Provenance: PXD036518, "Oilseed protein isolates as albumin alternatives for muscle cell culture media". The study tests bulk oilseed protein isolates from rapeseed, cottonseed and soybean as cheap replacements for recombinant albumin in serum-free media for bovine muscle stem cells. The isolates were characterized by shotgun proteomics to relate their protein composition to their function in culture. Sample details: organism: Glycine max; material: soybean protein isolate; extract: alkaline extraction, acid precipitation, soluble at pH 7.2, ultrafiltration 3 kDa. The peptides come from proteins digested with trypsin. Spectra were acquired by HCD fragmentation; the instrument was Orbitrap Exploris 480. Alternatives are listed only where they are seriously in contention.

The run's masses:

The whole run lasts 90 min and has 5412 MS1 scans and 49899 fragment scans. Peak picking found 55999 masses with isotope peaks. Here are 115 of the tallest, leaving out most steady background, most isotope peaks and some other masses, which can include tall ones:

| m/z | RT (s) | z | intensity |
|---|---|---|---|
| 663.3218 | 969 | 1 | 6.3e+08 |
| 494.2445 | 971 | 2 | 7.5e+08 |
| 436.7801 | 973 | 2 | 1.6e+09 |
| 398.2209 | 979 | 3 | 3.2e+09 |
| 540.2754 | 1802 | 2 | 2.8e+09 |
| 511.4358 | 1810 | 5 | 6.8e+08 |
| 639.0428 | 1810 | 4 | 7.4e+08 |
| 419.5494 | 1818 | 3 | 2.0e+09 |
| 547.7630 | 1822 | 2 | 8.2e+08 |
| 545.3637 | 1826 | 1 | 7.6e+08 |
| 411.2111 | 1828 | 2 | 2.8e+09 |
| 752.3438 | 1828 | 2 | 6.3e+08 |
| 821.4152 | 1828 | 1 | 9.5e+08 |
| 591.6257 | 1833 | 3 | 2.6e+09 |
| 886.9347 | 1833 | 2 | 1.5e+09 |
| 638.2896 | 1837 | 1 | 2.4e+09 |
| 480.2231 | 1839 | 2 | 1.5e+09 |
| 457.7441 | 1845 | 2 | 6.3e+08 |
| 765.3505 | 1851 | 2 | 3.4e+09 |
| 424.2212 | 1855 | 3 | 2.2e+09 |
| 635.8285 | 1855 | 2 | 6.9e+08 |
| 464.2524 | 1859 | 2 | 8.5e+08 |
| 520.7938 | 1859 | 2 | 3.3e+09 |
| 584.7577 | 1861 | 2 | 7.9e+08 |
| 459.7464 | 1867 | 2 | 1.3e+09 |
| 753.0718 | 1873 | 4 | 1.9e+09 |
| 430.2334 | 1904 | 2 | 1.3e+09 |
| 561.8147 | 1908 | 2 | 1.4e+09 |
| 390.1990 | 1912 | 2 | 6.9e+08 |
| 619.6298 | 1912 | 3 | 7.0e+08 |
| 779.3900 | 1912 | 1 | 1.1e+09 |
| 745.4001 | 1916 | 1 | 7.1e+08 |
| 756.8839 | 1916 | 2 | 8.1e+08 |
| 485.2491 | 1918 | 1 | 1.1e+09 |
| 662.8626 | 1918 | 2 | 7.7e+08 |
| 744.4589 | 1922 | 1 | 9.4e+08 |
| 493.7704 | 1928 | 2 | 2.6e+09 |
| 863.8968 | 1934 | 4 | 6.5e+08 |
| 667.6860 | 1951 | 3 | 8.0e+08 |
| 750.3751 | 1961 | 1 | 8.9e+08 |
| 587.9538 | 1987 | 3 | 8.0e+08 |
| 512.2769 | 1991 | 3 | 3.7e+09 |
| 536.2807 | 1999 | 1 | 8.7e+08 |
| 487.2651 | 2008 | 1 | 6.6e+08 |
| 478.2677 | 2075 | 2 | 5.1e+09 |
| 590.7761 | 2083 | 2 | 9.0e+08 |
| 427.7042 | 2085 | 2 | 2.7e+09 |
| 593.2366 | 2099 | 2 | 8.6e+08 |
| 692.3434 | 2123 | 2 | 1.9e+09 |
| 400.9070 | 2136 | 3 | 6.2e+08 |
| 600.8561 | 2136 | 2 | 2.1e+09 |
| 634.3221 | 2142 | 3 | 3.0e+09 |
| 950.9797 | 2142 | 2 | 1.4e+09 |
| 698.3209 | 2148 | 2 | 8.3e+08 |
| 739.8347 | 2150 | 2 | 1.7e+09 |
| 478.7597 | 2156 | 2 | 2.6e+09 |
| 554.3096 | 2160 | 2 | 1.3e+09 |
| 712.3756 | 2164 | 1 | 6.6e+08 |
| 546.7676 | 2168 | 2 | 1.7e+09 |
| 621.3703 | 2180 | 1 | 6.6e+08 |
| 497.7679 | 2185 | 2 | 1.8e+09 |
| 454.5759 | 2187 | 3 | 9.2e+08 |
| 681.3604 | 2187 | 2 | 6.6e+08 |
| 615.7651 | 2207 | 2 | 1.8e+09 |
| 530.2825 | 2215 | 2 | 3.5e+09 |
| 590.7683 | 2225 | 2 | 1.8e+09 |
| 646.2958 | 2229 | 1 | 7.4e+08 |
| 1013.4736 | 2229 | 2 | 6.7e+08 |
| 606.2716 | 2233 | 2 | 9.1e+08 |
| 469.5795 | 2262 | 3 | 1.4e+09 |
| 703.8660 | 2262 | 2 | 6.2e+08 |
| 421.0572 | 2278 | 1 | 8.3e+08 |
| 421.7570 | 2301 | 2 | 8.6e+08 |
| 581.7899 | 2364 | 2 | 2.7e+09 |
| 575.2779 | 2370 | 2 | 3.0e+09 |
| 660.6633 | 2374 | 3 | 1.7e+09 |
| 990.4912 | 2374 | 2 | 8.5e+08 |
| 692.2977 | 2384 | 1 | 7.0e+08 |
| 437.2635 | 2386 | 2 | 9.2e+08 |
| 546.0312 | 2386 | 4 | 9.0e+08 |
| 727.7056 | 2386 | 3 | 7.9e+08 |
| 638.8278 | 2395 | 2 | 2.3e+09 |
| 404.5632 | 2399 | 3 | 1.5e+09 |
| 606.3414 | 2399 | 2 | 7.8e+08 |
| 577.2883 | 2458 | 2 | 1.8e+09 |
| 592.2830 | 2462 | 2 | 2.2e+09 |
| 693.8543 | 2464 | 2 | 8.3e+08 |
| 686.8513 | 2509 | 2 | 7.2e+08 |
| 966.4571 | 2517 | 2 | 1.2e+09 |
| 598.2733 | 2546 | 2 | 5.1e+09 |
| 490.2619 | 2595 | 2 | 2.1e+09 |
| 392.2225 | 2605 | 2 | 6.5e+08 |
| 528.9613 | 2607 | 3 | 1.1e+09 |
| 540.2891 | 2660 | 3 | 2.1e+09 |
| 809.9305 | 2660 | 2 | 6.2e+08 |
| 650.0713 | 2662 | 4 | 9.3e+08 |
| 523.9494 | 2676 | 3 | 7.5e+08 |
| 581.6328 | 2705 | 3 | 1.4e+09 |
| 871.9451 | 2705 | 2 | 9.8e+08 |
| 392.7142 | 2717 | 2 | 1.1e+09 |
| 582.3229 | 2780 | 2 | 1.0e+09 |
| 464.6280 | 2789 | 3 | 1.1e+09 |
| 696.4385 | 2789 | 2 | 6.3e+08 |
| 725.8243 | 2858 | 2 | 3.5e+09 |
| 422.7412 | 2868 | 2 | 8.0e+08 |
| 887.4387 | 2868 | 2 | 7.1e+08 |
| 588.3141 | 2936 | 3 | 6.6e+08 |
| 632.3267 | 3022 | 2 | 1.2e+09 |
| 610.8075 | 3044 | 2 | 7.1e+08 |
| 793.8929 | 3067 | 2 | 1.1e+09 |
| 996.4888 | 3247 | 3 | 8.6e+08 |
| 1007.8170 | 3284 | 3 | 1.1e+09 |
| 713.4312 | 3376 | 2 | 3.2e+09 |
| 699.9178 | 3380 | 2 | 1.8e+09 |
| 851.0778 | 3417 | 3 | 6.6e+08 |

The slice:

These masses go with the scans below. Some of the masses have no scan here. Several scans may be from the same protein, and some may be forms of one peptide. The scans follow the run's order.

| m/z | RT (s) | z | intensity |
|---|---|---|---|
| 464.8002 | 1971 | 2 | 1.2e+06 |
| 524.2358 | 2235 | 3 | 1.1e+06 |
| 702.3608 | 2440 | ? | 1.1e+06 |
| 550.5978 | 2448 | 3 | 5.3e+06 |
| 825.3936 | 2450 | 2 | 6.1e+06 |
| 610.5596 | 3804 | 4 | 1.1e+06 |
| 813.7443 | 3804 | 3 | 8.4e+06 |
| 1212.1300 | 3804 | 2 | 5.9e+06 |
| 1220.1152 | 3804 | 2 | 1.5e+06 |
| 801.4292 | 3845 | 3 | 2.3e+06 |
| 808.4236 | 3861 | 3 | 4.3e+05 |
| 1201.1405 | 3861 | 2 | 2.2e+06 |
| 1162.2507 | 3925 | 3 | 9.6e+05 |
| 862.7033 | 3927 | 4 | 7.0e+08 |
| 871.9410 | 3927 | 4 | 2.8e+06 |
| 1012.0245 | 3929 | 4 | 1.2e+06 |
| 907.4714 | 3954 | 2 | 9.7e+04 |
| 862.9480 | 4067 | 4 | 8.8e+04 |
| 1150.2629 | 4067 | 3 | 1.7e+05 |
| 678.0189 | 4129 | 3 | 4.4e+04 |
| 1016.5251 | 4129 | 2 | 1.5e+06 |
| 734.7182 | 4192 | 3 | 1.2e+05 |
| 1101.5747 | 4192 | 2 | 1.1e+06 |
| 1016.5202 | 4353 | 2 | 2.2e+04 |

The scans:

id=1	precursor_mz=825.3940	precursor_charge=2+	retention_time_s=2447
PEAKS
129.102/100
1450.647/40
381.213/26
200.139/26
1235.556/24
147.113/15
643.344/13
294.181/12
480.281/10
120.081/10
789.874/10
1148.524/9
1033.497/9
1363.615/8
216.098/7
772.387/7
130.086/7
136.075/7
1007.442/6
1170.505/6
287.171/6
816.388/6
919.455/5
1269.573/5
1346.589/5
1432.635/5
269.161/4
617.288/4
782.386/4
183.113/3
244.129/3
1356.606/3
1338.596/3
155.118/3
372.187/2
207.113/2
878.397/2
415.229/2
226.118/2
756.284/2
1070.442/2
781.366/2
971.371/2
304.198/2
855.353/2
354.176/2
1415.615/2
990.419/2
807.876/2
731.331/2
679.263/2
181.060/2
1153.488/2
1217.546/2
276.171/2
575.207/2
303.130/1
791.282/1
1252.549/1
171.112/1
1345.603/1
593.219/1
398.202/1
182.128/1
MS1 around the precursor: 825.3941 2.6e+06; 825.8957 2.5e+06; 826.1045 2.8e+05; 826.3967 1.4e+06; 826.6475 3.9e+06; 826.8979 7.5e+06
Top candidate: AKSQSDNFEYVSFK
Estimated probability: 99%
Peak identities:
m/z 129.102: y1-H2O
m/z 1450.647: y12
m/z 381.213: y3
m/z 200.139: b2
m/z 1235.556: y10
m/z 147.113: y1
m/z 643.344: y5
m/z 294.181: y2
m/z 480.281: y4
m/z 120.081: imm F
m/z 789.874: y13++
m/z 1148.524: y9
m/z 1033.497: y8
m/z 1363.615: y11
m/z 216.098: SQ internal
m/z 772.387: y6
m/z 130.086: y1-NH3
m/z 136.075: imm Y
m/z 1007.442: b9
m/z 1170.505: b10
m/z 287.171: b3
m/z 816.388: prec-H2O++
m/z 919.455: y7
m/z 1269.573: b11
m/z 1346.589: y11-NH3
m/z 1432.635: y12-H2O
m/z 269.161: b3-H2O
m/z 617.288: b6
m/z 183.113: b2-NH3
m/z 1356.606: b12
m/z 1338.596: b12-H2O
m/z 878.397: b8
m/z 415.229: b4
m/z 781.366: y13-NH3++
m/z 990.419: b9-NH3
m/z 731.331: b7
m/z 1153.488: b10-NH3
m/z 1217.546: y10-H2O
m/z 276.171: y2-H2O
m/z 303.130: SQS internal
m/z 1252.549: b11-NH3
m/z 1345.603: y11-H2O
m/z 398.202: b4-NH3
m/z 182.128: b2-H2O

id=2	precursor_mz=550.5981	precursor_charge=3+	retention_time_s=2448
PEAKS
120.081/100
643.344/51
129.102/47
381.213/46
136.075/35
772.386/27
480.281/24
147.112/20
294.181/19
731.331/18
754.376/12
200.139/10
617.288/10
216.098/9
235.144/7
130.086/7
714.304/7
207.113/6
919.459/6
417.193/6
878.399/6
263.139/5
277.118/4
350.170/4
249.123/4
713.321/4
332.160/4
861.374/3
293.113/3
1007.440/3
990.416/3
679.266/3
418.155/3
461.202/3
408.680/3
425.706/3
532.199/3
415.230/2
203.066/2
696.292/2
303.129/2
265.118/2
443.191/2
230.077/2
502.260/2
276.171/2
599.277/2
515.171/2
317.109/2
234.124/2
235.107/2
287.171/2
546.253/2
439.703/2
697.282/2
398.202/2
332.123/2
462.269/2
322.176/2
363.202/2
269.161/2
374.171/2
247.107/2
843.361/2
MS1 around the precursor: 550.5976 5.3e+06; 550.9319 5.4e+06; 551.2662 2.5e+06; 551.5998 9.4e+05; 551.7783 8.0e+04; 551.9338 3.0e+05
The same neutral mass as scan 1, in a different charge state and at about the same time. The peaks in common include that scan's b9, y1, y2, y3, y4, y5, y6 and y7.
Top candidate: AKSQSDNFEYVSFK
Estimated probability: 99%
Peak identities:
m/z 120.081: imm F
m/z 643.344: y5
m/z 129.102: y1-H2O
m/z 381.213: y3
m/z 136.075: imm Y
m/z 772.386: y6
m/z 480.281: y4
m/z 147.112: y1
m/z 294.181: y2
m/z 731.331: b7
m/z 754.376: y6-H2O
m/z 200.139: b2
m/z 617.288: b6
m/z 216.098: SQ internal
m/z 235.144: YV-CO internal
m/z 130.086: y1-NH3
m/z 714.304: b7-NH3
m/z 207.113: SF-CO internal
m/z 919.459: y7
m/z 878.399: b8
m/z 263.139: YV internal
m/z 277.118: FE internal
m/z 350.170: YVS internal
m/z 249.123: FE-CO internal
m/z 713.321: b7-H2O
m/z 332.160: YVS-H2O internal
m/z 861.374: b8-NH3
m/z 293.113: EY internal
m/z 1007.440: b9
m/z 990.416: b9-NH3
m/z 418.155: SQSD internal
m/z 415.230: b4
m/z 203.066: SD internal
m/z 303.129: SQS internal
m/z 265.118: EY-CO internal
m/z 230.077: DN internal
m/z 502.260: b5
m/z 276.171: y2-H2O
m/z 599.277: b6-H2O
m/z 317.109: SDN internal
m/z 235.107: SF internal
m/z 287.171: b3
m/z 439.703: b8++
m/z 398.202: b4-NH3
m/z 462.269: y4-H2O
m/z 322.176: y5++
m/z 363.202: y3-H2O
m/z 269.161: b3-H2O

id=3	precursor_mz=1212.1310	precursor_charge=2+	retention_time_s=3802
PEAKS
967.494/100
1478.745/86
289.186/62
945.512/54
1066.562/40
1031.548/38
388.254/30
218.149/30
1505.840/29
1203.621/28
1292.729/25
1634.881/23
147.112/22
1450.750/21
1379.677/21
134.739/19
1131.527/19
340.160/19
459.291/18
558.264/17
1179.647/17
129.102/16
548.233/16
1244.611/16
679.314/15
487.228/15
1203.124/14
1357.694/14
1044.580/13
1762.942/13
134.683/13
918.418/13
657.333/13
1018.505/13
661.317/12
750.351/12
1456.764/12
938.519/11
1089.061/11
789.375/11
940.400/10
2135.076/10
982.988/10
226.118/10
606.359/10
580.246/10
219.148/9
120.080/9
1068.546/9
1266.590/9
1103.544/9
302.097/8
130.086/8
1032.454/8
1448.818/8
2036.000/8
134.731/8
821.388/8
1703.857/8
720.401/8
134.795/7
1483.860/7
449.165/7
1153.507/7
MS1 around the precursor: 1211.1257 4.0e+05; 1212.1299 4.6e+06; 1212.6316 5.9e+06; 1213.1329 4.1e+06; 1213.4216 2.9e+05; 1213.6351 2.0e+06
Top candidate: unidentified

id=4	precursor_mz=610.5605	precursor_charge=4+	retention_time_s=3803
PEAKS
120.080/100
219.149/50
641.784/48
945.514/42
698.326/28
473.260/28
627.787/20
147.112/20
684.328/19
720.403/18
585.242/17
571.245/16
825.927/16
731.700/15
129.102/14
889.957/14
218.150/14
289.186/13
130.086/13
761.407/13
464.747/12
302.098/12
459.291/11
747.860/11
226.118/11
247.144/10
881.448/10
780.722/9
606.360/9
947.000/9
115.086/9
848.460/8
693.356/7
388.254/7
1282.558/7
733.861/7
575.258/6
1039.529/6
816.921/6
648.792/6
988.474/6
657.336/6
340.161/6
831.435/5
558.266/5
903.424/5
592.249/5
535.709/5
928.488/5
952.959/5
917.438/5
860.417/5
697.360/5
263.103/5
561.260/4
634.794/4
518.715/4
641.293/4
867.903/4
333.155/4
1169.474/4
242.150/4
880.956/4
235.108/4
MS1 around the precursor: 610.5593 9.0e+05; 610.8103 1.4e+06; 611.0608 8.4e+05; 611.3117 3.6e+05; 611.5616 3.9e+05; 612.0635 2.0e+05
Top candidate: VFDGELQEGGVLIVPQNFAVAAK with a calcium ion in place of two protons (+37.947 Da) (unlocalised)
Estimated probability: 90%
Peak identities:
m/z 120.080: imm F
m/z 219.149: a2
m/z 945.514: y9
m/z 473.260: y9++
m/z 147.112: y1
m/z 720.403: y7
m/z 825.927: y16++
m/z 129.102: y1-H2O
m/z 889.957: y17++
m/z 218.150: y2
m/z 289.186: y3
m/z 130.086: y1-NH3
m/z 464.747: y9-NH3++
m/z 302.098: DGE internal
m/z 459.291: y5
m/z 226.118: PQ internal
m/z 247.144: b2
m/z 881.448: y17-NH3++
m/z 606.360: y6
m/z 848.460: y8
m/z 388.254: y4
m/z 1282.558: b12
m/z 1039.529: y20++
m/z 816.921: y16-H2O++
m/z 657.336: PQNFAV internal
m/z 340.161: PQN internal
m/z 831.435: y8-NH3
m/z 558.266: PQNFA internal
m/z 928.488: y9-NH3
m/z 263.103: FD internal
m/z 333.155: NFA internal
m/z 1169.474: b11
m/z 242.150: LQ internal
m/z 880.956: y17-H2O++
m/z 235.108: FD-CO internal

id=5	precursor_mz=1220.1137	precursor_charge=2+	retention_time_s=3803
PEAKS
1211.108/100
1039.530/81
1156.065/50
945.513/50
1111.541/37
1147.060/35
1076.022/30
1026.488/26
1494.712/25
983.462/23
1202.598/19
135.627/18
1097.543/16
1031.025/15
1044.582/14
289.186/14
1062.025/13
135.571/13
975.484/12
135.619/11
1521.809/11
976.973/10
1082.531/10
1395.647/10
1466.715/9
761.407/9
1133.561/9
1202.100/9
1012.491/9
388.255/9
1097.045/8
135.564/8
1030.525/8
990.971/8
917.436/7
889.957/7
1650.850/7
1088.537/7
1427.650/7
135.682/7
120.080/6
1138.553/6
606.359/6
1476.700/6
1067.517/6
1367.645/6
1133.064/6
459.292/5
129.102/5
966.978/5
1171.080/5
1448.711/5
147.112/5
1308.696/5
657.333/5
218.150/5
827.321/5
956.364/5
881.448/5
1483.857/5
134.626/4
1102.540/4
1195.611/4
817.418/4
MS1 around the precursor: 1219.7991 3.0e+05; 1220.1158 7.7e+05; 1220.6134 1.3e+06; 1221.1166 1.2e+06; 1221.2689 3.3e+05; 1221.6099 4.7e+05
Same neutral mass and time as scan 4, whose y2, y3, y4, y5, y6, y9, y17++ and y20++ are here too. So it is probably the same peptide, although on its own this scan gives no match.
Top candidate: unassigned

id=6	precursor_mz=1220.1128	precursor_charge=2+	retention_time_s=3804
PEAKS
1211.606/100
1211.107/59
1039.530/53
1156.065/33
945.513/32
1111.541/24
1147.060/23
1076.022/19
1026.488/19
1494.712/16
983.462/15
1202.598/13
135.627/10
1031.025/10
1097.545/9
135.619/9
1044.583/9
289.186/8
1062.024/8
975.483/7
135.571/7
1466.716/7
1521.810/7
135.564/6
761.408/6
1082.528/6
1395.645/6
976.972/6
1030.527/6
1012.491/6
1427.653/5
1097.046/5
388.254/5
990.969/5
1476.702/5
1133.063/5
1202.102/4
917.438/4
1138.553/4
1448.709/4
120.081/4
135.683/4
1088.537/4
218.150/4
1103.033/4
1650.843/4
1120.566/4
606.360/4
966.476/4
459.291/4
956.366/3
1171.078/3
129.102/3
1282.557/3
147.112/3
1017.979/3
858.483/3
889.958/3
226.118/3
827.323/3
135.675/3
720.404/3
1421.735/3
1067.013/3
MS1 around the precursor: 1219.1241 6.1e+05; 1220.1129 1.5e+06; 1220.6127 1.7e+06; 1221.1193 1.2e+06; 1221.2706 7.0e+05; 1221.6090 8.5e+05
The same neutral mass as scan 4, at another charge and at about the same time. Recurring here: that scan's y3, y4, y5, y6, y7, y9, y17++ and y20++.
Top candidate: VFDGELQEGGVLIVPQNFAVAAK and a calcium ion in place of two protons (+37.947 Da), position not fixed by the fragments
Estimated probability: 90%
Peak identities:
m/z 1211.606: prec-NH3++
m/z 1211.107: prec-H2O++
m/z 1039.530: y20++
m/z 945.513: y9
m/z 1494.712: b14
m/z 1031.025: y20-NH3++
m/z 1097.545: y21++ isotope
m/z 1044.583: y10
m/z 289.186: y3
m/z 1466.716: a14
m/z 1395.645: b13
m/z 1030.527: y20-H2O++
m/z 1097.046: y21++
m/z 388.254: y4
m/z 1476.702: b14-H2O
m/z 120.081: imm F
m/z 1088.537: y21-NH3++
m/z 218.150: y2
m/z 1650.843: y16
m/z 606.360: y6
m/z 459.291: y5
m/z 956.366: b8
m/z 129.102: y1-H2O
m/z 1282.557: b12
m/z 147.112: y1
m/z 889.958: y17++
m/z 226.118: PQ internal
m/z 720.404: y7

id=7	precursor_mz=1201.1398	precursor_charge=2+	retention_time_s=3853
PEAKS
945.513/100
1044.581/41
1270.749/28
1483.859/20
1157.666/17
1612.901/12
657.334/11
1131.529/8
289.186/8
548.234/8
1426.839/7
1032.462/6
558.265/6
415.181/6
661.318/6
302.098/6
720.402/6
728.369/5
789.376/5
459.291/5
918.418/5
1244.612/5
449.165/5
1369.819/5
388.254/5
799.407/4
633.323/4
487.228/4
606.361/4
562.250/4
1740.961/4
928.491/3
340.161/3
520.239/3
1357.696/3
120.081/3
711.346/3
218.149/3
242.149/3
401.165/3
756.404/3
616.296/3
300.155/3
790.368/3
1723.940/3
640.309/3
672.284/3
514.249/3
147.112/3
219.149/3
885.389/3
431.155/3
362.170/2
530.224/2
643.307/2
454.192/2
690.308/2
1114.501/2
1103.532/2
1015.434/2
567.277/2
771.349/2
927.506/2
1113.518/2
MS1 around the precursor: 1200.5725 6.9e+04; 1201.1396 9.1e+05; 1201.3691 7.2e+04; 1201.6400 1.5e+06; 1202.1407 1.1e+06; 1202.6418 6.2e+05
Compared with scan 6, this peptide measures about 37.95 Da lighter. The peaks in common include that scan's y2, y3, y4, y5, y6, y7, y9 and y10. Shifted by that mass: scan 6's b8 to 918.418, b12 to 1244.612, b13 to 1357.696, y16 to 1612.901.
Top candidate: VFDGELQEGGVLIVPQNFAVAAK
Estimated probability: 99%
Peak identities:
m/z 945.513: y9
m/z 1044.581: y10
m/z 1270.749: y12
m/z 1483.859: y15
m/z 1157.666: y11
m/z 1612.901: y16
m/z 657.334: PQNFAV internal
m/z 1131.529: b11
m/z 289.186: y3
m/z 548.234: b5
m/z 1426.839: y14
m/z 1032.462: b10
m/z 558.265: PQNFA internal
m/z 415.181: DGEL internal
m/z 661.318: b6
m/z 302.098: DGE internal
m/z 720.402: y7
m/z 789.376: b7
m/z 459.291: y5
m/z 918.418: b8
m/z 1244.612: b12
m/z 449.165: FDGE internal
m/z 1369.819: y13
m/z 388.254: y4
m/z 633.323: a6
m/z 487.228: PQNF internal
m/z 606.361: y6
m/z 1740.961: y17
m/z 928.491: y9-NH3
m/z 340.161: PQN internal
m/z 520.239: a5
m/z 1357.696: b13
m/z 120.081: imm F
m/z 218.149: y2
m/z 242.149: LQ internal
m/z 300.155: GEL internal
m/z 1723.940: y17-NH3
m/z 147.112: y1
m/z 219.149: a2
m/z 362.170: b3
m/z 530.224: b5-H2O
m/z 643.307: b6-H2O
m/z 1114.501: b11-NH3
m/z 1103.532: a11
m/z 1015.434: b10-NH3
m/z 1113.518: b11-H2O

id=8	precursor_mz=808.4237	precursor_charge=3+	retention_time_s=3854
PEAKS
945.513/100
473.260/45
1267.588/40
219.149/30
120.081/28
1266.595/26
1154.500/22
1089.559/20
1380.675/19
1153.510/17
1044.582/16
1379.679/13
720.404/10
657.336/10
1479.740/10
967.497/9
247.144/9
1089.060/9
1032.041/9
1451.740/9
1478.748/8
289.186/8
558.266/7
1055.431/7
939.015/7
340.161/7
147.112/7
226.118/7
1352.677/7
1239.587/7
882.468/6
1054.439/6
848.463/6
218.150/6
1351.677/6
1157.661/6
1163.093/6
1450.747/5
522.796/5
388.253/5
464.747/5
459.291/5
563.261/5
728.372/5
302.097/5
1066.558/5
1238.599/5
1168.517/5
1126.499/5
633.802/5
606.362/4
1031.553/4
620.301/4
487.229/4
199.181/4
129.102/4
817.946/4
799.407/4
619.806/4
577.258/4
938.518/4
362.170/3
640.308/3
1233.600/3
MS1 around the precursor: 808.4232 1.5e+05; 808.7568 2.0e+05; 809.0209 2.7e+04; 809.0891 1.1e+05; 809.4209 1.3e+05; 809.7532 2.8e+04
Relative to scan 7, this peptide measures about 21.98 Da heavier. The peaks in common include scan 7's y3, y4, y5, y6, y7, y9, y10 and y11. Moved by the same mass: scan 7's b10 to 1054.439, b11 to 1153.510, b12 to 1266.595, b13 to 1379.679.
Top candidate: VFDGELQEGGVLIVPQNFAVAAK plus a sodium ion in place of a proton (+21.982 Da), site not determined
Estimated probability: 90%
Peak identities:
m/z 945.513: y9
m/z 473.260: y9++
m/z 1267.588: b12 isotope
m/z 219.149: a2
m/z 120.081: imm F
m/z 1266.595: b12
m/z 1089.559: y21++ isotope
m/z 1380.675: b13 isotope
m/z 1153.510: b11
m/z 1044.582: y10
m/z 1379.679: b13
m/z 720.404: y7
m/z 657.336: PQNFAV internal
m/z 1479.740: b14 isotope
m/z 247.144: b2
m/z 1089.060: y21++
m/z 1451.740: a14 isotope
m/z 1478.748: b14
m/z 289.186: y3
m/z 558.266: PQNFA internal
m/z 939.015: y18++ isotope
m/z 340.161: PQN internal
m/z 147.112: y1
m/z 226.118: PQ internal
m/z 1352.677: a13 isotope
m/z 1054.439: b10
m/z 848.463: y8
m/z 218.150: y2
m/z 1351.677: a13
m/z 1157.661: y11
m/z 1450.747: a14
m/z 522.796: y10++
m/z 388.253: y4
m/z 464.747: y9-NH3++
m/z 459.291: y5
m/z 302.097: DGE internal
m/z 1238.599: a12
m/z 606.362: y6
m/z 1031.553: y20++
m/z 487.229: PQNF internal
m/z 129.102: y1-H2O
m/z 817.946: y16++
m/z 938.518: y18++
m/z 362.170: b3

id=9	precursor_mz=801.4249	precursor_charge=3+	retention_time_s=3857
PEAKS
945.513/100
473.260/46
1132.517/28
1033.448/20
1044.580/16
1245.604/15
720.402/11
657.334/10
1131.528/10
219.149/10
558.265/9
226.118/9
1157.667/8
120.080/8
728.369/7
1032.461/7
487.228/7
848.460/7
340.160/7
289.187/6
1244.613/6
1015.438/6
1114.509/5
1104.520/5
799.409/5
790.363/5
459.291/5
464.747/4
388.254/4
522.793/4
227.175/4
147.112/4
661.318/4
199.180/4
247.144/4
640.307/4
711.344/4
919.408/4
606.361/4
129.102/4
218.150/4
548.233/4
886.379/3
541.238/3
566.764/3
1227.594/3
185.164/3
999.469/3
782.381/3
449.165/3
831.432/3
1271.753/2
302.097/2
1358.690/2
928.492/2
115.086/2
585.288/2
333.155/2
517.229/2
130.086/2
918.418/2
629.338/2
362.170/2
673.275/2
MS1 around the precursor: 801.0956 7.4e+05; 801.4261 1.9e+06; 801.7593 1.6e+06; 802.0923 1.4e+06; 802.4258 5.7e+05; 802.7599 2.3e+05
Against scan 7, this peptide measures about 0.99 Da heavier. Shared peaks include scan 7's y3, y4, y5, y6, y7, y9, y10 and y11. Moved by the same mass: that scan's b7 to 790.363, b8 to 919.408, b10 to 1033.448, b11 to 1132.517, b12 to 1245.604.
Top candidate: VFDGELQ(+0.98)EGGVLIVPQNFAVAAK
Estimated probability: 98%
Peak identities:
m/z 945.513: y9
m/z 473.260: y9++
m/z 1132.517: b11
m/z 1033.448: b10
m/z 1044.580: y10
m/z 1245.604: b12
m/z 720.402: y7
m/z 657.334: PQNFAV internal
m/z 219.149: a2
m/z 558.265: PQNFA internal
m/z 226.118: PQ internal
m/z 1157.667: y11
m/z 120.080: imm F
m/z 487.228: PQNF internal
m/z 848.460: y8
m/z 340.160: PQN internal
m/z 289.187: y3
m/z 1015.438: b10-H2O
m/z 1114.509: b11-H2O
m/z 1104.520: a11
m/z 790.363: b7
m/z 459.291: y5
m/z 464.747: y9-NH3++
m/z 388.254: y4
m/z 522.793: y10++
m/z 227.175: LI internal
m/z 147.112: y1
m/z 661.318: b6
m/z 199.180: LI-CO internal
m/z 247.144: b2
m/z 919.408: b8
m/z 606.361: y6
m/z 129.102: y1-H2O
m/z 218.150: y2
m/z 548.233: b5
m/z 1227.594: b12-H2O
m/z 449.165: FDGE internal
m/z 831.432: y8-NH3
m/z 302.097: DGE internal
m/z 1358.690: b13
m/z 928.492: y9-NH3
m/z 333.155: NFA internal
m/z 130.086: y1-NH3
m/z 362.170: b3

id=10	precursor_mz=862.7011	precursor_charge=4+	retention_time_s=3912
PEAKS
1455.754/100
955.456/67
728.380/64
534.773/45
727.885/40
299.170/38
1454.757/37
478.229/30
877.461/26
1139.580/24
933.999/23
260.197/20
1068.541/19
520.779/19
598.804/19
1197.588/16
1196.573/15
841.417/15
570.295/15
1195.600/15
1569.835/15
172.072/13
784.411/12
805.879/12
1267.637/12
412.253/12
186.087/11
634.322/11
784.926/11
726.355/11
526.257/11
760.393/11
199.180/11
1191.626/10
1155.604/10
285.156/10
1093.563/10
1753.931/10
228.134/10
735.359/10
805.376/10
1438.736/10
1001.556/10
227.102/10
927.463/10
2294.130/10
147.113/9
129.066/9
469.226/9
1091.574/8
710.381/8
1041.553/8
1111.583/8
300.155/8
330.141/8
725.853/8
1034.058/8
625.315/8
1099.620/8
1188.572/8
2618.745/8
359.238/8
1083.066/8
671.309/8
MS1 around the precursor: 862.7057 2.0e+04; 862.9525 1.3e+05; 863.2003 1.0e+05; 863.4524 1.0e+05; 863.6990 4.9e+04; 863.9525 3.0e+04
Top candidate: TNDRPSIGNLAGANSLLNALPEEVIQHTFN(+0.98)LK
Estimated probability: 85%
Peak identities:
m/z 1455.754: y12
m/z 955.456: b9
m/z 728.380: y12++
m/z 534.773: b10++
m/z 299.170: NLA internal
m/z 1454.757: b28-H2O++
m/z 478.229: b9++
m/z 877.461: y15++
m/z 1139.580: b11
m/z 933.999: y16++
m/z 260.197: y2
m/z 1068.541: b10
m/z 598.804: b12++
m/z 841.417: b8
m/z 570.295: b11++
m/z 172.072: GN internal
m/z 1267.637: b13
m/z 412.253: LLNA internal
m/z 186.087: AN internal
m/z 634.322: b13++
m/z 784.926: y13++
m/z 726.355: b15-NH3++
m/z 526.257: b10-NH3++
m/z 760.393: y6
m/z 285.156: IGN internal
m/z 1753.931: y15
m/z 228.134: NL internal
m/z 1438.736: y12-NH3
m/z 227.102: PE internal
m/z 927.463: a9
m/z 147.113: y1
m/z 129.066: AG internal
m/z 469.226: b9-H2O++
m/z 1111.583: a11
m/z 330.141: GANS internal
m/z 725.853: b15-H2O++
m/z 1034.058: y18++
m/z 625.315: b13-H2O++
m/z 671.309: b6

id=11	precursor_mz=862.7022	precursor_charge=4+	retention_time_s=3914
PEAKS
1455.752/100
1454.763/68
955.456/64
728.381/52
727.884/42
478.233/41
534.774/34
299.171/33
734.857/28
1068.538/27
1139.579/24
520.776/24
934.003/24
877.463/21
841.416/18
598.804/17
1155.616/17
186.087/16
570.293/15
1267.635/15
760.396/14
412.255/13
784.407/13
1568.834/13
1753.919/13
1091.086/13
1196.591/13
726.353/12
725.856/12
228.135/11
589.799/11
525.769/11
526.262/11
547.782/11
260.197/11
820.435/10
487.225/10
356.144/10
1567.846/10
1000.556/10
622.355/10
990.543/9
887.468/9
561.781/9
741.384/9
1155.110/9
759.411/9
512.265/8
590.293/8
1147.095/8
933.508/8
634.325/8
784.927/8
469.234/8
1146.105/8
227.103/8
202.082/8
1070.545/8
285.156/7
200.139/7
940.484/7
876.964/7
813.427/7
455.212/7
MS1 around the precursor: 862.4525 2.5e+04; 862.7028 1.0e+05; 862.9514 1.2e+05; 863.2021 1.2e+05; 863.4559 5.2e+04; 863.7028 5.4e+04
Same neutral mass and time as scan 10, whose y2, y6, y12, y12++, y13++, y15, y15++ and y16++ recur. So this is probably the same peptide, although on its own this scan gives no match.
Top candidate: unknown

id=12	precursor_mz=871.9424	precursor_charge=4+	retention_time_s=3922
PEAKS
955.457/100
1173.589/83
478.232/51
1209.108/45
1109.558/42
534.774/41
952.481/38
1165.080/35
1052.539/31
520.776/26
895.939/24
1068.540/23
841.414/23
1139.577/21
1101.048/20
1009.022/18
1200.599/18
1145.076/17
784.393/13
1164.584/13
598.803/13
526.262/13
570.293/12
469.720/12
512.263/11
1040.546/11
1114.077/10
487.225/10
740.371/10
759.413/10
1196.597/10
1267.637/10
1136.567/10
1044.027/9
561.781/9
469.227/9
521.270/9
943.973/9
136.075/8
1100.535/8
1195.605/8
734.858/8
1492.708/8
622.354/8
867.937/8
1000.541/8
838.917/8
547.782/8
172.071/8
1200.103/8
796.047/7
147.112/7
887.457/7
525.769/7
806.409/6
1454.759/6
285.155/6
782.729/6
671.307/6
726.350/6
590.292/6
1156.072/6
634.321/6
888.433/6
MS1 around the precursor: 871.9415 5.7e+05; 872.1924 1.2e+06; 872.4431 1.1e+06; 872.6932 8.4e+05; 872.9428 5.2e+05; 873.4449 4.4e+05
Compared with scan 10, the neutral mass is about 36.97 Da heavier. Shared peaks include scan 10's b10, b10++, b11, b11++, b12++, b13, b13++ and y1. Moved by the same mass, divided by the ion's charge: that scan's y12 to 1492.708, y15++ to 895.939, y16++ to 952.481, y18++ to 1052.539.
Top candidate: TNDRPSIGNLAGANSLLNALPEEVIQHTFNLK plus a calcium ion in place of two protons (+37.947 Da), site not determined
Estimated probability: 90%
Peak identities:
m/z 955.457: b9
m/z 1173.589: y21++
m/z 478.232: b9++
m/z 1209.108: y22++
m/z 1109.558: y19++
m/z 534.774: b10++
m/z 952.481: y16++
m/z 1165.080: y21-NH3++
m/z 1052.539: y18++
m/z 895.939: y15++
m/z 1068.540: b10
m/z 841.414: b8
m/z 1139.577: b11
m/z 1101.048: y19-NH3++
m/z 1009.022: y17++
m/z 1200.599: y22-NH3++
m/z 1145.076: y20++
m/z 784.393: b7
m/z 1164.584: y21-H2O++
m/z 598.803: b12++
m/z 526.262: b10-NH3++
m/z 570.293: b11++
m/z 469.720: b9-NH3++
m/z 1040.546: a10
m/z 487.225: b4
m/z 759.413: y6
m/z 1196.597: b12
m/z 1267.637: b13
m/z 1136.567: y20-NH3++
m/z 1044.027: y18-NH3++
m/z 561.781: b11-NH3++
m/z 469.227: b9-H2O++
m/z 943.973: y16-NH3++
m/z 734.858: b15++
m/z 1492.708: y12
m/z 622.354: y5
m/z 838.917: y14++
m/z 172.071: GN internal
m/z 1200.103: y22-H2O++
m/z 147.112: y1
m/z 525.769: b10-H2O++
m/z 806.409: y22+++
m/z 285.155: IGN internal
m/z 782.729: y21+++
m/z 671.307: b6
m/z 726.350: b15-NH3++
m/z 590.292: b12-NH3++
m/z 634.321: b13++

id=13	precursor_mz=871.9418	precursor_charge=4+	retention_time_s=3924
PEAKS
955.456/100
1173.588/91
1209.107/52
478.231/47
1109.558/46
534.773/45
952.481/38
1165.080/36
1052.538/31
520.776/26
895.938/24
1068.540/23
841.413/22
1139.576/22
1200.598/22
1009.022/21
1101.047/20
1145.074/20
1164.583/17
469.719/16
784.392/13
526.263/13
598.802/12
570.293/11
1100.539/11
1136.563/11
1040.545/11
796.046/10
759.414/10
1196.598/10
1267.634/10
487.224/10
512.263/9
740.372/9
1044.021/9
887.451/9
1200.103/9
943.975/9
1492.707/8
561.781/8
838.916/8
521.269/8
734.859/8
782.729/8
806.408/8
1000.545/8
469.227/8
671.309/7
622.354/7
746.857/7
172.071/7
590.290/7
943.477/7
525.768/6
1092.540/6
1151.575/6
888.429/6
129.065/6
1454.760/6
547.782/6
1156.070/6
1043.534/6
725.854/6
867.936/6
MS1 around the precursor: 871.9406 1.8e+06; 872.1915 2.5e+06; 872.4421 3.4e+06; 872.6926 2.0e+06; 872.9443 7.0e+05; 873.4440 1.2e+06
The same precursor as scan 12 and at about the same time. Recurring here: that scan's y17++, y18++, y19++, y20++, y21++, y21+++, y22++ and y22+++.
Top candidate: TNDRPSIGNLAGANSLLNALPEEVIQHTFNLK with a calcium ion in place of two protons (+37.947 Da) (unlocalised)
Estimated probability: 90%
Peak identities:
m/z 955.456: b9
m/z 1173.588: y21++
m/z 1209.107: y22++
m/z 478.231: b9++
m/z 1109.558: y19++
m/z 534.773: b10++
m/z 952.481: y16++
m/z 1165.080: y21-NH3++
m/z 1052.538: y18++
m/z 895.938: y15++
m/z 1068.540: b10
m/z 841.413: b8
m/z 1139.576: b11
m/z 1200.598: y22-NH3++
m/z 1009.022: y17++
m/z 1101.047: y19-NH3++
m/z 1145.074: y20++
m/z 1164.583: y21-H2O++
m/z 469.719: b9-NH3++
m/z 784.392: b7
m/z 526.263: b10-NH3++
m/z 598.802: b12++
m/z 570.293: b11++
m/z 1136.563: y20-NH3++
m/z 1040.545: a10
m/z 759.414: y6
m/z 1196.598: b12
m/z 1267.634: b13
m/z 487.224: b4
m/z 1044.021: y18-NH3++
m/z 1200.103: y22-H2O++
m/z 943.975: y16-NH3++
m/z 1492.707: y12
m/z 561.781: b11-NH3++
m/z 838.916: y14++
m/z 734.859: b15++
m/z 782.729: y21+++
m/z 806.408: y22+++
m/z 1000.545: y8
m/z 469.227: b9-H2O++
m/z 671.309: b6
m/z 622.354: y5
m/z 746.857: y12++
m/z 172.071: GN internal
m/z 590.290: b12-NH3++
m/z 943.477: y16-H2O++
m/z 525.768: b10-H2O++
m/z 129.065: AG internal
m/z 1043.534: y18-H2O++
m/z 725.854: b15-H2O++

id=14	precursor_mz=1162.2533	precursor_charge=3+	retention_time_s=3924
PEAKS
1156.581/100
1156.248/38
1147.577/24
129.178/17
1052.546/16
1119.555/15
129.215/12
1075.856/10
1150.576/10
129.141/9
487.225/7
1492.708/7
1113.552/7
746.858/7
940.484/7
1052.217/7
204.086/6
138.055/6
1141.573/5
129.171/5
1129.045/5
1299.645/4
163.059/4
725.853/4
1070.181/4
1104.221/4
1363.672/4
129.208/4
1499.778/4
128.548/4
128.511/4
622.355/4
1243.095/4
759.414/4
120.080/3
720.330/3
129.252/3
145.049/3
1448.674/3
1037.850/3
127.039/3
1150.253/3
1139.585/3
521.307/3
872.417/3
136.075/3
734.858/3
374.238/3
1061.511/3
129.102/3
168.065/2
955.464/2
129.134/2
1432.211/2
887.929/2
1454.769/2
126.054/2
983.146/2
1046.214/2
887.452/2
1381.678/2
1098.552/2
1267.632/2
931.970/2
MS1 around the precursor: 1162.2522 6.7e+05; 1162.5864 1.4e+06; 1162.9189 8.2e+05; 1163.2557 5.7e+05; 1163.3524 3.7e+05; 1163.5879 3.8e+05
Top candidate: TNDRPSIGNLAGANSLLNALPEEVIQHTFNLK and a calcium ion in place of two protons (+37.947 Da), position not fixed by the fragments
Estimated probability: 40%
Peak identities:
m/z 1156.581: prec-NH3+++
m/z 1156.248: prec-H2O+++
m/z 1052.546: y18++
m/z 487.225: b4
m/z 1492.708: y12
m/z 746.858: y12++
m/z 940.484: b19++
m/z 1052.217: y29+++
m/z 1129.045: b22++
m/z 1299.645: b25++
m/z 725.853: b15-H2O++
m/z 1363.672: b26++
m/z 1499.778: y28++
m/z 622.355: y5
m/z 1243.095: b24++
m/z 759.414: y6
m/z 120.080: imm F
m/z 1139.585: b11
m/z 521.307: y4
m/z 734.858: b15++
m/z 374.238: y3
m/z 129.102: y1-H2O
m/z 955.464: b9
m/z 1432.211: b27++
m/z 1381.678: b14
m/z 1267.632: b13
m/z 931.970: b19-NH3++

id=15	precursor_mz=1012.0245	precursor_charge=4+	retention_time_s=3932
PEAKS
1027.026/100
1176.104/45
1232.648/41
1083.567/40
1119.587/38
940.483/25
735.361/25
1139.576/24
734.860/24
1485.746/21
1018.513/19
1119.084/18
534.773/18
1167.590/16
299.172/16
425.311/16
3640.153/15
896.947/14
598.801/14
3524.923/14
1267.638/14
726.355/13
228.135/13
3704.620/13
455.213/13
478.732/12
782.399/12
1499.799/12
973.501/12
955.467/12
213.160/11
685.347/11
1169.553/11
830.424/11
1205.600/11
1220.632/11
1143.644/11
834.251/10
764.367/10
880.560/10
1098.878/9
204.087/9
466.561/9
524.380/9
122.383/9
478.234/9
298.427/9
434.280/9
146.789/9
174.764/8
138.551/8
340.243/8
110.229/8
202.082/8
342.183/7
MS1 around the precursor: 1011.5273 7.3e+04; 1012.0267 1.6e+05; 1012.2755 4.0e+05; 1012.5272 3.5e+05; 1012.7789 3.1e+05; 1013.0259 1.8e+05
Top candidate: TNDRPSIGNLAGANSLLNALPEEVIQHTFNLK(+27.99)SQQAR
Estimated probability: 35%
Peak identities:
m/z 1027.026: y17++
m/z 1176.104: y20++
m/z 1232.648: y21++
m/z 1083.567: y18++
m/z 1119.587: y9
m/z 940.483: b19++
m/z 735.361: b15++ isotope
m/z 1139.576: b11
m/z 734.860: b15++
m/z 1485.746: y12
m/z 1018.513: y17-NH3++
m/z 1119.084: y19++
m/z 534.773: b10++
m/z 1167.590: y20-NH3++
m/z 299.172: NLA internal
m/z 598.801: b12++
m/z 1267.638: b13
m/z 228.135: NL internal
m/z 455.213: PEEV internal
m/z 782.399: b16-H2O++
m/z 955.467: b9
m/z 213.160: VI internal
m/z 1220.632: y10
m/z 478.234: b9++
m/z 202.082: NS internal

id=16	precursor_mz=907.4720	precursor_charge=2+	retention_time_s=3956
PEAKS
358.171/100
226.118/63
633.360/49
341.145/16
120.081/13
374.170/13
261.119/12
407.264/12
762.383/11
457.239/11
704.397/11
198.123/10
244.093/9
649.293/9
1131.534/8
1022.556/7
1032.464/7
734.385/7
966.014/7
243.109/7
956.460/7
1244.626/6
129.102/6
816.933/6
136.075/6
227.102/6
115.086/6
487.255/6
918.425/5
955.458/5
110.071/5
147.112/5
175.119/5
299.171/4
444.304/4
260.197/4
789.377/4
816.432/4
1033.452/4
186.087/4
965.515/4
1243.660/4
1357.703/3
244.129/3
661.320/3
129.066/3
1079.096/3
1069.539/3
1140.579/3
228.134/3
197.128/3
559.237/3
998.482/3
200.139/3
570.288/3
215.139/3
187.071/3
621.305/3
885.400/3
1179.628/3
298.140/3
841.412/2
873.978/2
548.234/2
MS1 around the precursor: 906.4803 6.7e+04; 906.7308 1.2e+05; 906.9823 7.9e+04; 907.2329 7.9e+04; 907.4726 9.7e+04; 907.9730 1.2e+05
Relative to scan 7, the neutral mass is about 587.34 Da lighter. Shared peaks include scan 7's b5, b6, b7, b8, b10, b11, b12 and b13. Moved by the same mass: scan 7's y9 to 358.171 (y3 here), y10 to 457.239 (y4 here).
Top candidate: VFDGELQEGGVLIVPQN
Estimated probability: 99%
Peak identities:
m/z 358.171: y3
m/z 341.145: y3-NH3
m/z 120.081: imm F
m/z 261.119: y2
m/z 457.239: y4
m/z 244.093: y2-NH3
m/z 1131.534: b11
m/z 1032.464: b10
m/z 243.109: y2-H2O
m/z 1244.626: b12
m/z 918.425: b8
m/z 789.377: b7
m/z 1357.703: b13
m/z 661.320: b6
m/z 548.234: b5

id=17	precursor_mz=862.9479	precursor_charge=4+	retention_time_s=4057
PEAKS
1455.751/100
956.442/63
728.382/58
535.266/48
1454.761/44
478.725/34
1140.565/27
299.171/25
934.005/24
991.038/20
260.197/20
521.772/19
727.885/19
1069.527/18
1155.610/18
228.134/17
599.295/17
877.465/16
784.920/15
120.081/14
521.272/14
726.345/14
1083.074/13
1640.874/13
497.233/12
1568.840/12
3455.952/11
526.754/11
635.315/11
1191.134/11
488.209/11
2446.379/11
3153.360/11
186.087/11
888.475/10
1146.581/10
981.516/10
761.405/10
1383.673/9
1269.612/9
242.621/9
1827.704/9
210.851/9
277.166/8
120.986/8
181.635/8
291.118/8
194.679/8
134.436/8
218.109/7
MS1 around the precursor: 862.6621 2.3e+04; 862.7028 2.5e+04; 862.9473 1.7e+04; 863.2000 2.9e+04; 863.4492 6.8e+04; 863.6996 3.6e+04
Against scan 10, this peptide measures about 0.99 Da heavier. Recurring here: scan 10's y2, y12, y12++, y13++, y15++ and y16++. Shifted by that mass, divided by the ion's charge: scan 10's b9 to 956.442, b9++ to 478.725, b10 to 1069.527, b10++ to 535.266, b11 to 1140.565.
Top candidate: TN(+0.98)DRPSIGNLAGANSLLNALPEEVIQHTFN(+0.98)LK
Estimated probability: 65%
Not ruled out: TN(+0.98)DRPSIGNLAGANSLLNALPEEVIQ(+0.98)HTFNLK, probability 15%
Positional isomers that this scan does not fully resolve.
Peak identities for the leading candidate:
m/z 1455.751: y12
m/z 956.442: b9
m/z 728.382: y12++
m/z 535.266: b10++
m/z 478.725: b9++
m/z 1140.565: b11
m/z 299.171: NLA internal
m/z 934.005: y16++
m/z 260.197: y2
m/z 1069.527: b10
m/z 228.134: NL internal
m/z 599.295: b12++
m/z 877.465: y15++
m/z 784.920: y13++
m/z 120.081: imm F
m/z 726.345: b15-H2O++
m/z 1568.840: y13
m/z 526.754: b10-NH3++
m/z 488.209: b4
m/z 186.087: AN internal

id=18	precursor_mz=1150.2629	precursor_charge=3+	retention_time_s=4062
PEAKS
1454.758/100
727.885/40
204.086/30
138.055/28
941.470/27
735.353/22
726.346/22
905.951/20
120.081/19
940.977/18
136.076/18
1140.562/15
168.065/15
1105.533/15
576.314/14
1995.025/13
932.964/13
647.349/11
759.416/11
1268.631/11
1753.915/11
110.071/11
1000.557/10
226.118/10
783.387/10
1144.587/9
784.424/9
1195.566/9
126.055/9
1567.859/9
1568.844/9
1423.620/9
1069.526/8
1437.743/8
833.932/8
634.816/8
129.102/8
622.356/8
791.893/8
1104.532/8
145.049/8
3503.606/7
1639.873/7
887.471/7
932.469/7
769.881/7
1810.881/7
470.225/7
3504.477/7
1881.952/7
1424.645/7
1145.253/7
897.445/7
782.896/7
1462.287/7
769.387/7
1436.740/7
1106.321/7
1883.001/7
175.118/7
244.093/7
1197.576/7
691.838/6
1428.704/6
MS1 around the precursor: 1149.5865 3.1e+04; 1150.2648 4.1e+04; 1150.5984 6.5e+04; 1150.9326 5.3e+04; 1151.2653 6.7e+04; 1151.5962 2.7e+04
Top candidate: TN(+0.98)DRPSIGNLAGANSLLN(+0.98)ALPEEVIQHTFNLK
Estimated probability: 50%
Not ruled out: TNDRPSIGN(+0.98)LAGANSLLN(+0.98)ALPEEVIQHTFNLK, probability 30%
Positional isomers that this scan does not fully resolve.
Peak identities for the leading candidate:
m/z 1454.758: y12
m/z 727.885: y12++
m/z 941.470: b19++
m/z 735.353: b15++
m/z 726.346: b15-H2O++
m/z 905.951: b18++
m/z 120.081: imm F
m/z 1140.562: b11
m/z 1995.025: b20
m/z 932.964: b19-NH3++
m/z 759.416: y6
m/z 1268.631: b13
m/z 1753.915: y15
m/z 110.071: imm H
m/z 1000.557: y8
m/z 783.387: b16-NH3++
m/z 1144.587: prec-NH3+++
m/z 784.424: y13++
m/z 1567.859: y13
m/z 1069.526: b10
m/z 1437.743: y12-NH3
m/z 634.816: b13++
m/z 129.102: y1-H2O
m/z 622.356: y5
m/z 791.893: b16++
m/z 887.471: y7
m/z 932.469: b19-H2O++
m/z 1810.881: b18
m/z 1881.952: b19
m/z 897.445: b18-NH3++
m/z 782.896: b16-H2O++
m/z 1436.740: y12-H2O
m/z 1197.576: b12
m/z 691.838: b14++

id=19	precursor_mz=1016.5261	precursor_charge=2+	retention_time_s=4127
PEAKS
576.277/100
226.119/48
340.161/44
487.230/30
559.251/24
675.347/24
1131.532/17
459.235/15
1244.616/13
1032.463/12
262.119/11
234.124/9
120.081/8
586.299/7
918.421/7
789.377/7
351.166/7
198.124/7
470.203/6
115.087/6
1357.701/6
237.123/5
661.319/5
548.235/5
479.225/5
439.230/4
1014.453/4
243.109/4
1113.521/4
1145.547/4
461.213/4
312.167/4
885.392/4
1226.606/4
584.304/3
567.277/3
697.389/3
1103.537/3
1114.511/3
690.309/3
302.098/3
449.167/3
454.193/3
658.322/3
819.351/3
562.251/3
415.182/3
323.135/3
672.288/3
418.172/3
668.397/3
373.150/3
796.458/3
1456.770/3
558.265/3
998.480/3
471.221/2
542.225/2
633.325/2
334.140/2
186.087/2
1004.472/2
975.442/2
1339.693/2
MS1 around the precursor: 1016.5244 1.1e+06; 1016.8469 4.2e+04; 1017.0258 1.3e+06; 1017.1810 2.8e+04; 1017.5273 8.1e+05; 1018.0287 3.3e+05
Relative to scan 16, the neutral mass is about 218.11 Da heavier. Shared peaks include that scan's b5, b6, b7, b8, b10, b11, b12 and b13. Shifted by that mass: that scan's y2 to 479.225 (y4 here), y3 to 576.277 (y5 here), y4 to 675.347 (y6 here).
Top candidate: VFDGELQEGGVLIVPQNFA
Estimated probability: 99%
Peak identities:
m/z 576.277: y5
m/z 226.119: PQ internal
m/z 340.161: PQN internal
m/z 487.230: PQNF internal
m/z 559.251: y5-NH3
m/z 675.347: y6
m/z 1131.532: b11
m/z 1244.616: b12
m/z 1032.463: b10
m/z 262.119: NF internal
m/z 234.124: NF-CO internal
m/z 120.081: imm F
m/z 918.421: b8
m/z 789.377: b7
m/z 351.166: y3
m/z 198.124: PQ-CO internal
m/z 1357.701: b13
m/z 237.123: y2
m/z 661.319: b6
m/z 548.235: b5
m/z 479.225: y4
m/z 439.230: VPQN internal
m/z 1014.453: b10-H2O
m/z 243.109: QN internal
m/z 1113.521: b11-H2O
m/z 461.213: y4-H2O
m/z 1226.606: b12-H2O
m/z 1103.537: a11
m/z 1114.511: b11-NH3
m/z 302.098: DGE internal
m/z 449.167: FDGE internal
m/z 658.322: y6-NH3
m/z 415.182: DGEL internal
m/z 1456.770: b14
m/z 633.325: a6
m/z 334.140: y3-NH3
m/z 1004.472: a10
m/z 975.442: b9
m/z 1339.693: b13-H2O

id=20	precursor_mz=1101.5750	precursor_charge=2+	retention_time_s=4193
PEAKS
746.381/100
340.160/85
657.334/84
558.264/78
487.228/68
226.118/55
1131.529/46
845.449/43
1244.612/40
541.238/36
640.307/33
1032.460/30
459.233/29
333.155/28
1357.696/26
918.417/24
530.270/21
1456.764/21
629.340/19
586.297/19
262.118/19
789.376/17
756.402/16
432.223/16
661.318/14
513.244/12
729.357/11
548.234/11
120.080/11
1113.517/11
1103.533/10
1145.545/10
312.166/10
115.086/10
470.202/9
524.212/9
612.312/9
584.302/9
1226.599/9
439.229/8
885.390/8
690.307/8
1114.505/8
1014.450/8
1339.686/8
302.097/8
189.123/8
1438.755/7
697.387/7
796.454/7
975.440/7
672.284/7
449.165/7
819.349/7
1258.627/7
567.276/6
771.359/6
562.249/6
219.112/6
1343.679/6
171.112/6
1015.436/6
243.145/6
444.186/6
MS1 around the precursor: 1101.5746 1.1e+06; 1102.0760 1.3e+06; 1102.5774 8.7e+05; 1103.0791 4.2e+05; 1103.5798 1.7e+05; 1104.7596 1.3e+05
Compared with scan 19, the neutral mass is about 170.10 Da heavier. Recurring here: that scan's b7, b8, b9, b10, b11, b12, b13 and b14. Shifted by that mass: that scan's y5 to 746.381 (y7 here), y6 to 845.449 (y8 here).
Top candidate: VFDGELQEGGVLIVPQNFAVA
Estimated probability: 99%
Peak identities:
m/z 746.381: y7
m/z 340.160: PQN internal
m/z 657.334: PQNFAV internal
m/z 558.264: PQNFA internal
m/z 487.228: PQNF internal
m/z 1131.529: b11
m/z 845.449: y8
m/z 1244.612: b12
m/z 1032.460: b10
m/z 333.155: NFA internal
m/z 1357.696: b13
m/z 918.417: b8
m/z 1456.764: b14
m/z 789.376: b7
m/z 432.223: NFAV internal
m/z 661.318: b6
m/z 729.357: y7-NH3
m/z 548.234: b5
m/z 120.080: imm F
m/z 1113.517: b11-H2O
m/z 1103.533: a11
m/z 1226.599: b12-H2O
m/z 439.229: VPQN internal
m/z 1114.505: b11-NH3
m/z 1014.450: b10-H2O
m/z 1339.686: b13-H2O
m/z 302.097: DGE internal
m/z 189.123: y2
m/z 1438.755: b14-H2O
m/z 975.440: b9
m/z 449.165: FDGE internal
m/z 771.359: b7-H2O
m/z 171.112: y2-H2O
m/z 1015.436: b10-NH3

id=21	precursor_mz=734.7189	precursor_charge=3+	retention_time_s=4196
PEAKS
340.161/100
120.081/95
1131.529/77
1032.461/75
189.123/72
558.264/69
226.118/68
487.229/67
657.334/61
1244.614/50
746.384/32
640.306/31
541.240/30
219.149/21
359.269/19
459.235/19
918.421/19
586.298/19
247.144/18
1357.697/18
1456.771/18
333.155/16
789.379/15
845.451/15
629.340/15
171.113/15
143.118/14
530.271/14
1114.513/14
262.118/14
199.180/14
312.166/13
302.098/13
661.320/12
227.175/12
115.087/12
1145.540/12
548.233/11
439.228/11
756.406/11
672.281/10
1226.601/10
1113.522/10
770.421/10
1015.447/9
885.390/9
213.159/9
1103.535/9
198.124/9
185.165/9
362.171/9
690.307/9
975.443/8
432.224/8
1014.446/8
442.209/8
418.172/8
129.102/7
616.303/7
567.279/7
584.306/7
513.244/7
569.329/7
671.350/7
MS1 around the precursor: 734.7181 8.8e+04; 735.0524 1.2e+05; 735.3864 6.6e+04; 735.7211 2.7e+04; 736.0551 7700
Same neutral mass as scan 20, at another charge and at about the same time. Recurring here: scan 20's b10, b11, b12, b13, b14, y2, y7 and y8.
Top candidate: VFDGELQEGGVLIVPQNFAVA
Estimated probability: 99%
Peak identities:
m/z 340.161: PQN internal
m/z 120.081: imm F
m/z 1131.529: b11
m/z 1032.461: b10
m/z 189.123: y2
m/z 558.264: PQNFA internal
m/z 226.118: PQ internal
m/z 487.229: PQNF internal
m/z 657.334: PQNFAV internal
m/z 1244.614: b12
m/z 746.384: y7
m/z 219.149: a2
m/z 918.421: b8
m/z 247.144: b2
m/z 1357.697: b13
m/z 1456.771: b14
m/z 333.155: NFA internal
m/z 789.379: b7
m/z 845.451: y8
m/z 171.113: y2-H2O
m/z 1114.513: b11-NH3
m/z 262.118: NF internal
m/z 199.180: LI-CO internal
m/z 302.098: DGE internal
m/z 661.320: b6
m/z 227.175: LI internal
m/z 548.233: b5
m/z 439.228: VPQN internal
m/z 1226.601: b12-H2O
m/z 1113.522: b11-H2O
m/z 1015.447: b10-H2O isotope
m/z 213.159: VL internal
m/z 1103.535: a11
m/z 198.124: PQ-CO internal
m/z 185.165: VL-CO internal
m/z 362.171: b3
m/z 975.443: b9
m/z 432.224: NFAV internal
m/z 1014.446: b10-H2O

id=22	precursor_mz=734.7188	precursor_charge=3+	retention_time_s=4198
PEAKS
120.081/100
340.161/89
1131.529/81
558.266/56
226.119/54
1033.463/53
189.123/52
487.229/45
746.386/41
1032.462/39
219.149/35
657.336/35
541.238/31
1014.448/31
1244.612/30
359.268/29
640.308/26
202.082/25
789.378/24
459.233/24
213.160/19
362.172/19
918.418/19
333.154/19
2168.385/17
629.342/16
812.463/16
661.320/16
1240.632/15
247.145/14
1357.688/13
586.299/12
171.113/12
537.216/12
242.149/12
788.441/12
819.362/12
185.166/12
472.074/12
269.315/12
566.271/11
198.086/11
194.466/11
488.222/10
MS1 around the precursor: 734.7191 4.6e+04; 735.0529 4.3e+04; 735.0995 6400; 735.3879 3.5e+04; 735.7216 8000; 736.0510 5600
Same precursor as scan 21 and at about the same time. Shared peaks include scan 21's b7, b8, b10, b11, b12, b13, y2 and y7.
Top candidate: VFDGELQEGGVLIVPQNFAVA
Estimated probability: 99%
Peak identities:
m/z 120.081: imm F
m/z 340.161: PQN internal
m/z 1131.529: b11
m/z 558.266: PQNFA internal
m/z 226.119: PQ internal
m/z 189.123: y2
m/z 487.229: PQNF internal
m/z 746.386: y7
m/z 1032.462: b10
m/z 219.149: a2
m/z 657.336: PQNFAV internal
m/z 1014.448: b10-H2O
m/z 1244.612: b12
m/z 789.378: b7
m/z 213.160: VL internal
m/z 362.172: b3
m/z 918.418: b8
m/z 333.154: NFA internal
m/z 661.320: b6
m/z 247.145: b2
m/z 1357.688: b13
m/z 171.113: y2-H2O
m/z 242.149: y3-H2O
m/z 185.166: VL-CO internal

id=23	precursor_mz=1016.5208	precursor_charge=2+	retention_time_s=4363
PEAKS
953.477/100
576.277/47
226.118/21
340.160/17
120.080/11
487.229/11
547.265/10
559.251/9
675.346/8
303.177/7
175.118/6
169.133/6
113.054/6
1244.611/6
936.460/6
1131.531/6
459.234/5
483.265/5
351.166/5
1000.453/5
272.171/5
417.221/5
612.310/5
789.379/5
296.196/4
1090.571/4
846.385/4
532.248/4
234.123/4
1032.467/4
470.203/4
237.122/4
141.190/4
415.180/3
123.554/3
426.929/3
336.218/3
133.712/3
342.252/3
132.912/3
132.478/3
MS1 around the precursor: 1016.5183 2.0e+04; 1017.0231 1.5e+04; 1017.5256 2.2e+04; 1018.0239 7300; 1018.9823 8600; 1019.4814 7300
Same precursor as scan 19, but 4 min later. The peaks in common include scan 19's b7, b10, b11, b12, y2, y3, y5 and y6.
Top candidate: VFDGELQEGGVLIVPQNFA
Estimated probability: 90%
Peak identities:
m/z 576.277: y5
m/z 340.160: PQN internal
m/z 120.080: imm F
m/z 487.229: PQNF internal
m/z 559.251: y5-NH3
m/z 675.346: y6
m/z 1244.611: b12
m/z 1131.531: b11
m/z 351.166: y3
m/z 789.379: b7
m/z 1032.467: b10
m/z 237.122: y2
m/z 415.180: DGEL internal

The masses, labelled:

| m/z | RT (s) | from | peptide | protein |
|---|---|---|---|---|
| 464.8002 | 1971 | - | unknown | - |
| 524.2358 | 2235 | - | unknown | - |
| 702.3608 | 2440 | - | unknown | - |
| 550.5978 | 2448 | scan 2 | AKSQSDNFEYVSFK | GY2 |
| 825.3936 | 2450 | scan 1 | AKSQSDNFEYVSFK | GY2 |
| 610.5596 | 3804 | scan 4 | VFDGELQEGGVLIVPQNFAVAAK + a calcium ion in place of two protons (+37.947 Da) (site open) | GY2 |
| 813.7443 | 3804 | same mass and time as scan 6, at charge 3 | VFDGELQEGGVLIVPQNFAVAAK with a calcium ion in place of two protons (+37.947 Da) (unlocalised) | GY2 |
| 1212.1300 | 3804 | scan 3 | unknown | - |
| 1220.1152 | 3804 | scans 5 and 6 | VFDGELQEGGVLIVPQNFAVAAK + a calcium ion in place of two protons (+37.947 Da) (site open) | GY2 |
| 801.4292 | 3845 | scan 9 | VFDGELQ(+0.98)EGGVLIVPQNFAVAAK | GY2 |
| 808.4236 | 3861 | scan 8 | VFDGELQEGGVLIVPQNFAVAAK with a sodium ion in place of a proton (+21.982 Da); the site is not settled | GY2 |
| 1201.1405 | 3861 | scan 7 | VFDGELQEGGVLIVPQNFAVAAK | GY2 |
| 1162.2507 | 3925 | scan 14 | TNDRPSIGNLAGANSLLNALPEEVIQHTFNLK with a calcium ion in place of two protons (+37.947 Da); the site is not settled (only a guess) | GY2, if the peptide is right |
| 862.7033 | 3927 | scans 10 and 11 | TNDRPSIGNLAGANSLLNALPEEVIQHTFN(+0.98)LK | GY2 |
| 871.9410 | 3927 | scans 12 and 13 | TNDRPSIGNLAGANSLLNALPEEVIQHTFNLK plus a calcium ion in place of two protons (+37.947 Da), site not determined | GY2 |
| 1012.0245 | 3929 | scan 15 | TNDRPSIGNLAGANSLLNALPEEVIQHTFNLK(+27.99)SQQAR (only a guess) | GY2, if the peptide is right |
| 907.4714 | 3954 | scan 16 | VFDGELQEGGVLIVPQN | GY2 |
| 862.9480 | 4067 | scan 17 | TN(+0.98)DRPSIGNLAGANSLLNALPEEVIQHTFN(+0.98)LK (site uncertain) | GY2 |
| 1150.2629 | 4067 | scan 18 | TN(+0.98)DRPSIGNLAGANSLLN(+0.98)ALPEEVIQHTFNLK (only a guess) | GY2, if the peptide is right |
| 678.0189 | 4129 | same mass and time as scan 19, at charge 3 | VFDGELQEGGVLIVPQNFA | GY2 |
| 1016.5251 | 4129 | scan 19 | VFDGELQEGGVLIVPQNFA | GY2 |
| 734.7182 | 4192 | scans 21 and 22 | VFDGELQEGGVLIVPQNFAVA | GY2 |
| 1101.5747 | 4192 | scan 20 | VFDGELQEGGVLIVPQNFAVA | GY2 |
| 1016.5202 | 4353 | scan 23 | VFDGELQEGGVLIVPQNFA | GY2 |

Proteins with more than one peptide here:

- Scans 1, 2, 4, 6, 7, 8, 9, 10, 12, 13, 16, 17, 19, 20, 21, 22 and 23: 6 peptides of Glycinin G2 (GY2, P04405). These scans cover residues 391-457 of its 485 residues. Scans 14, 15 and 18 may belong here too.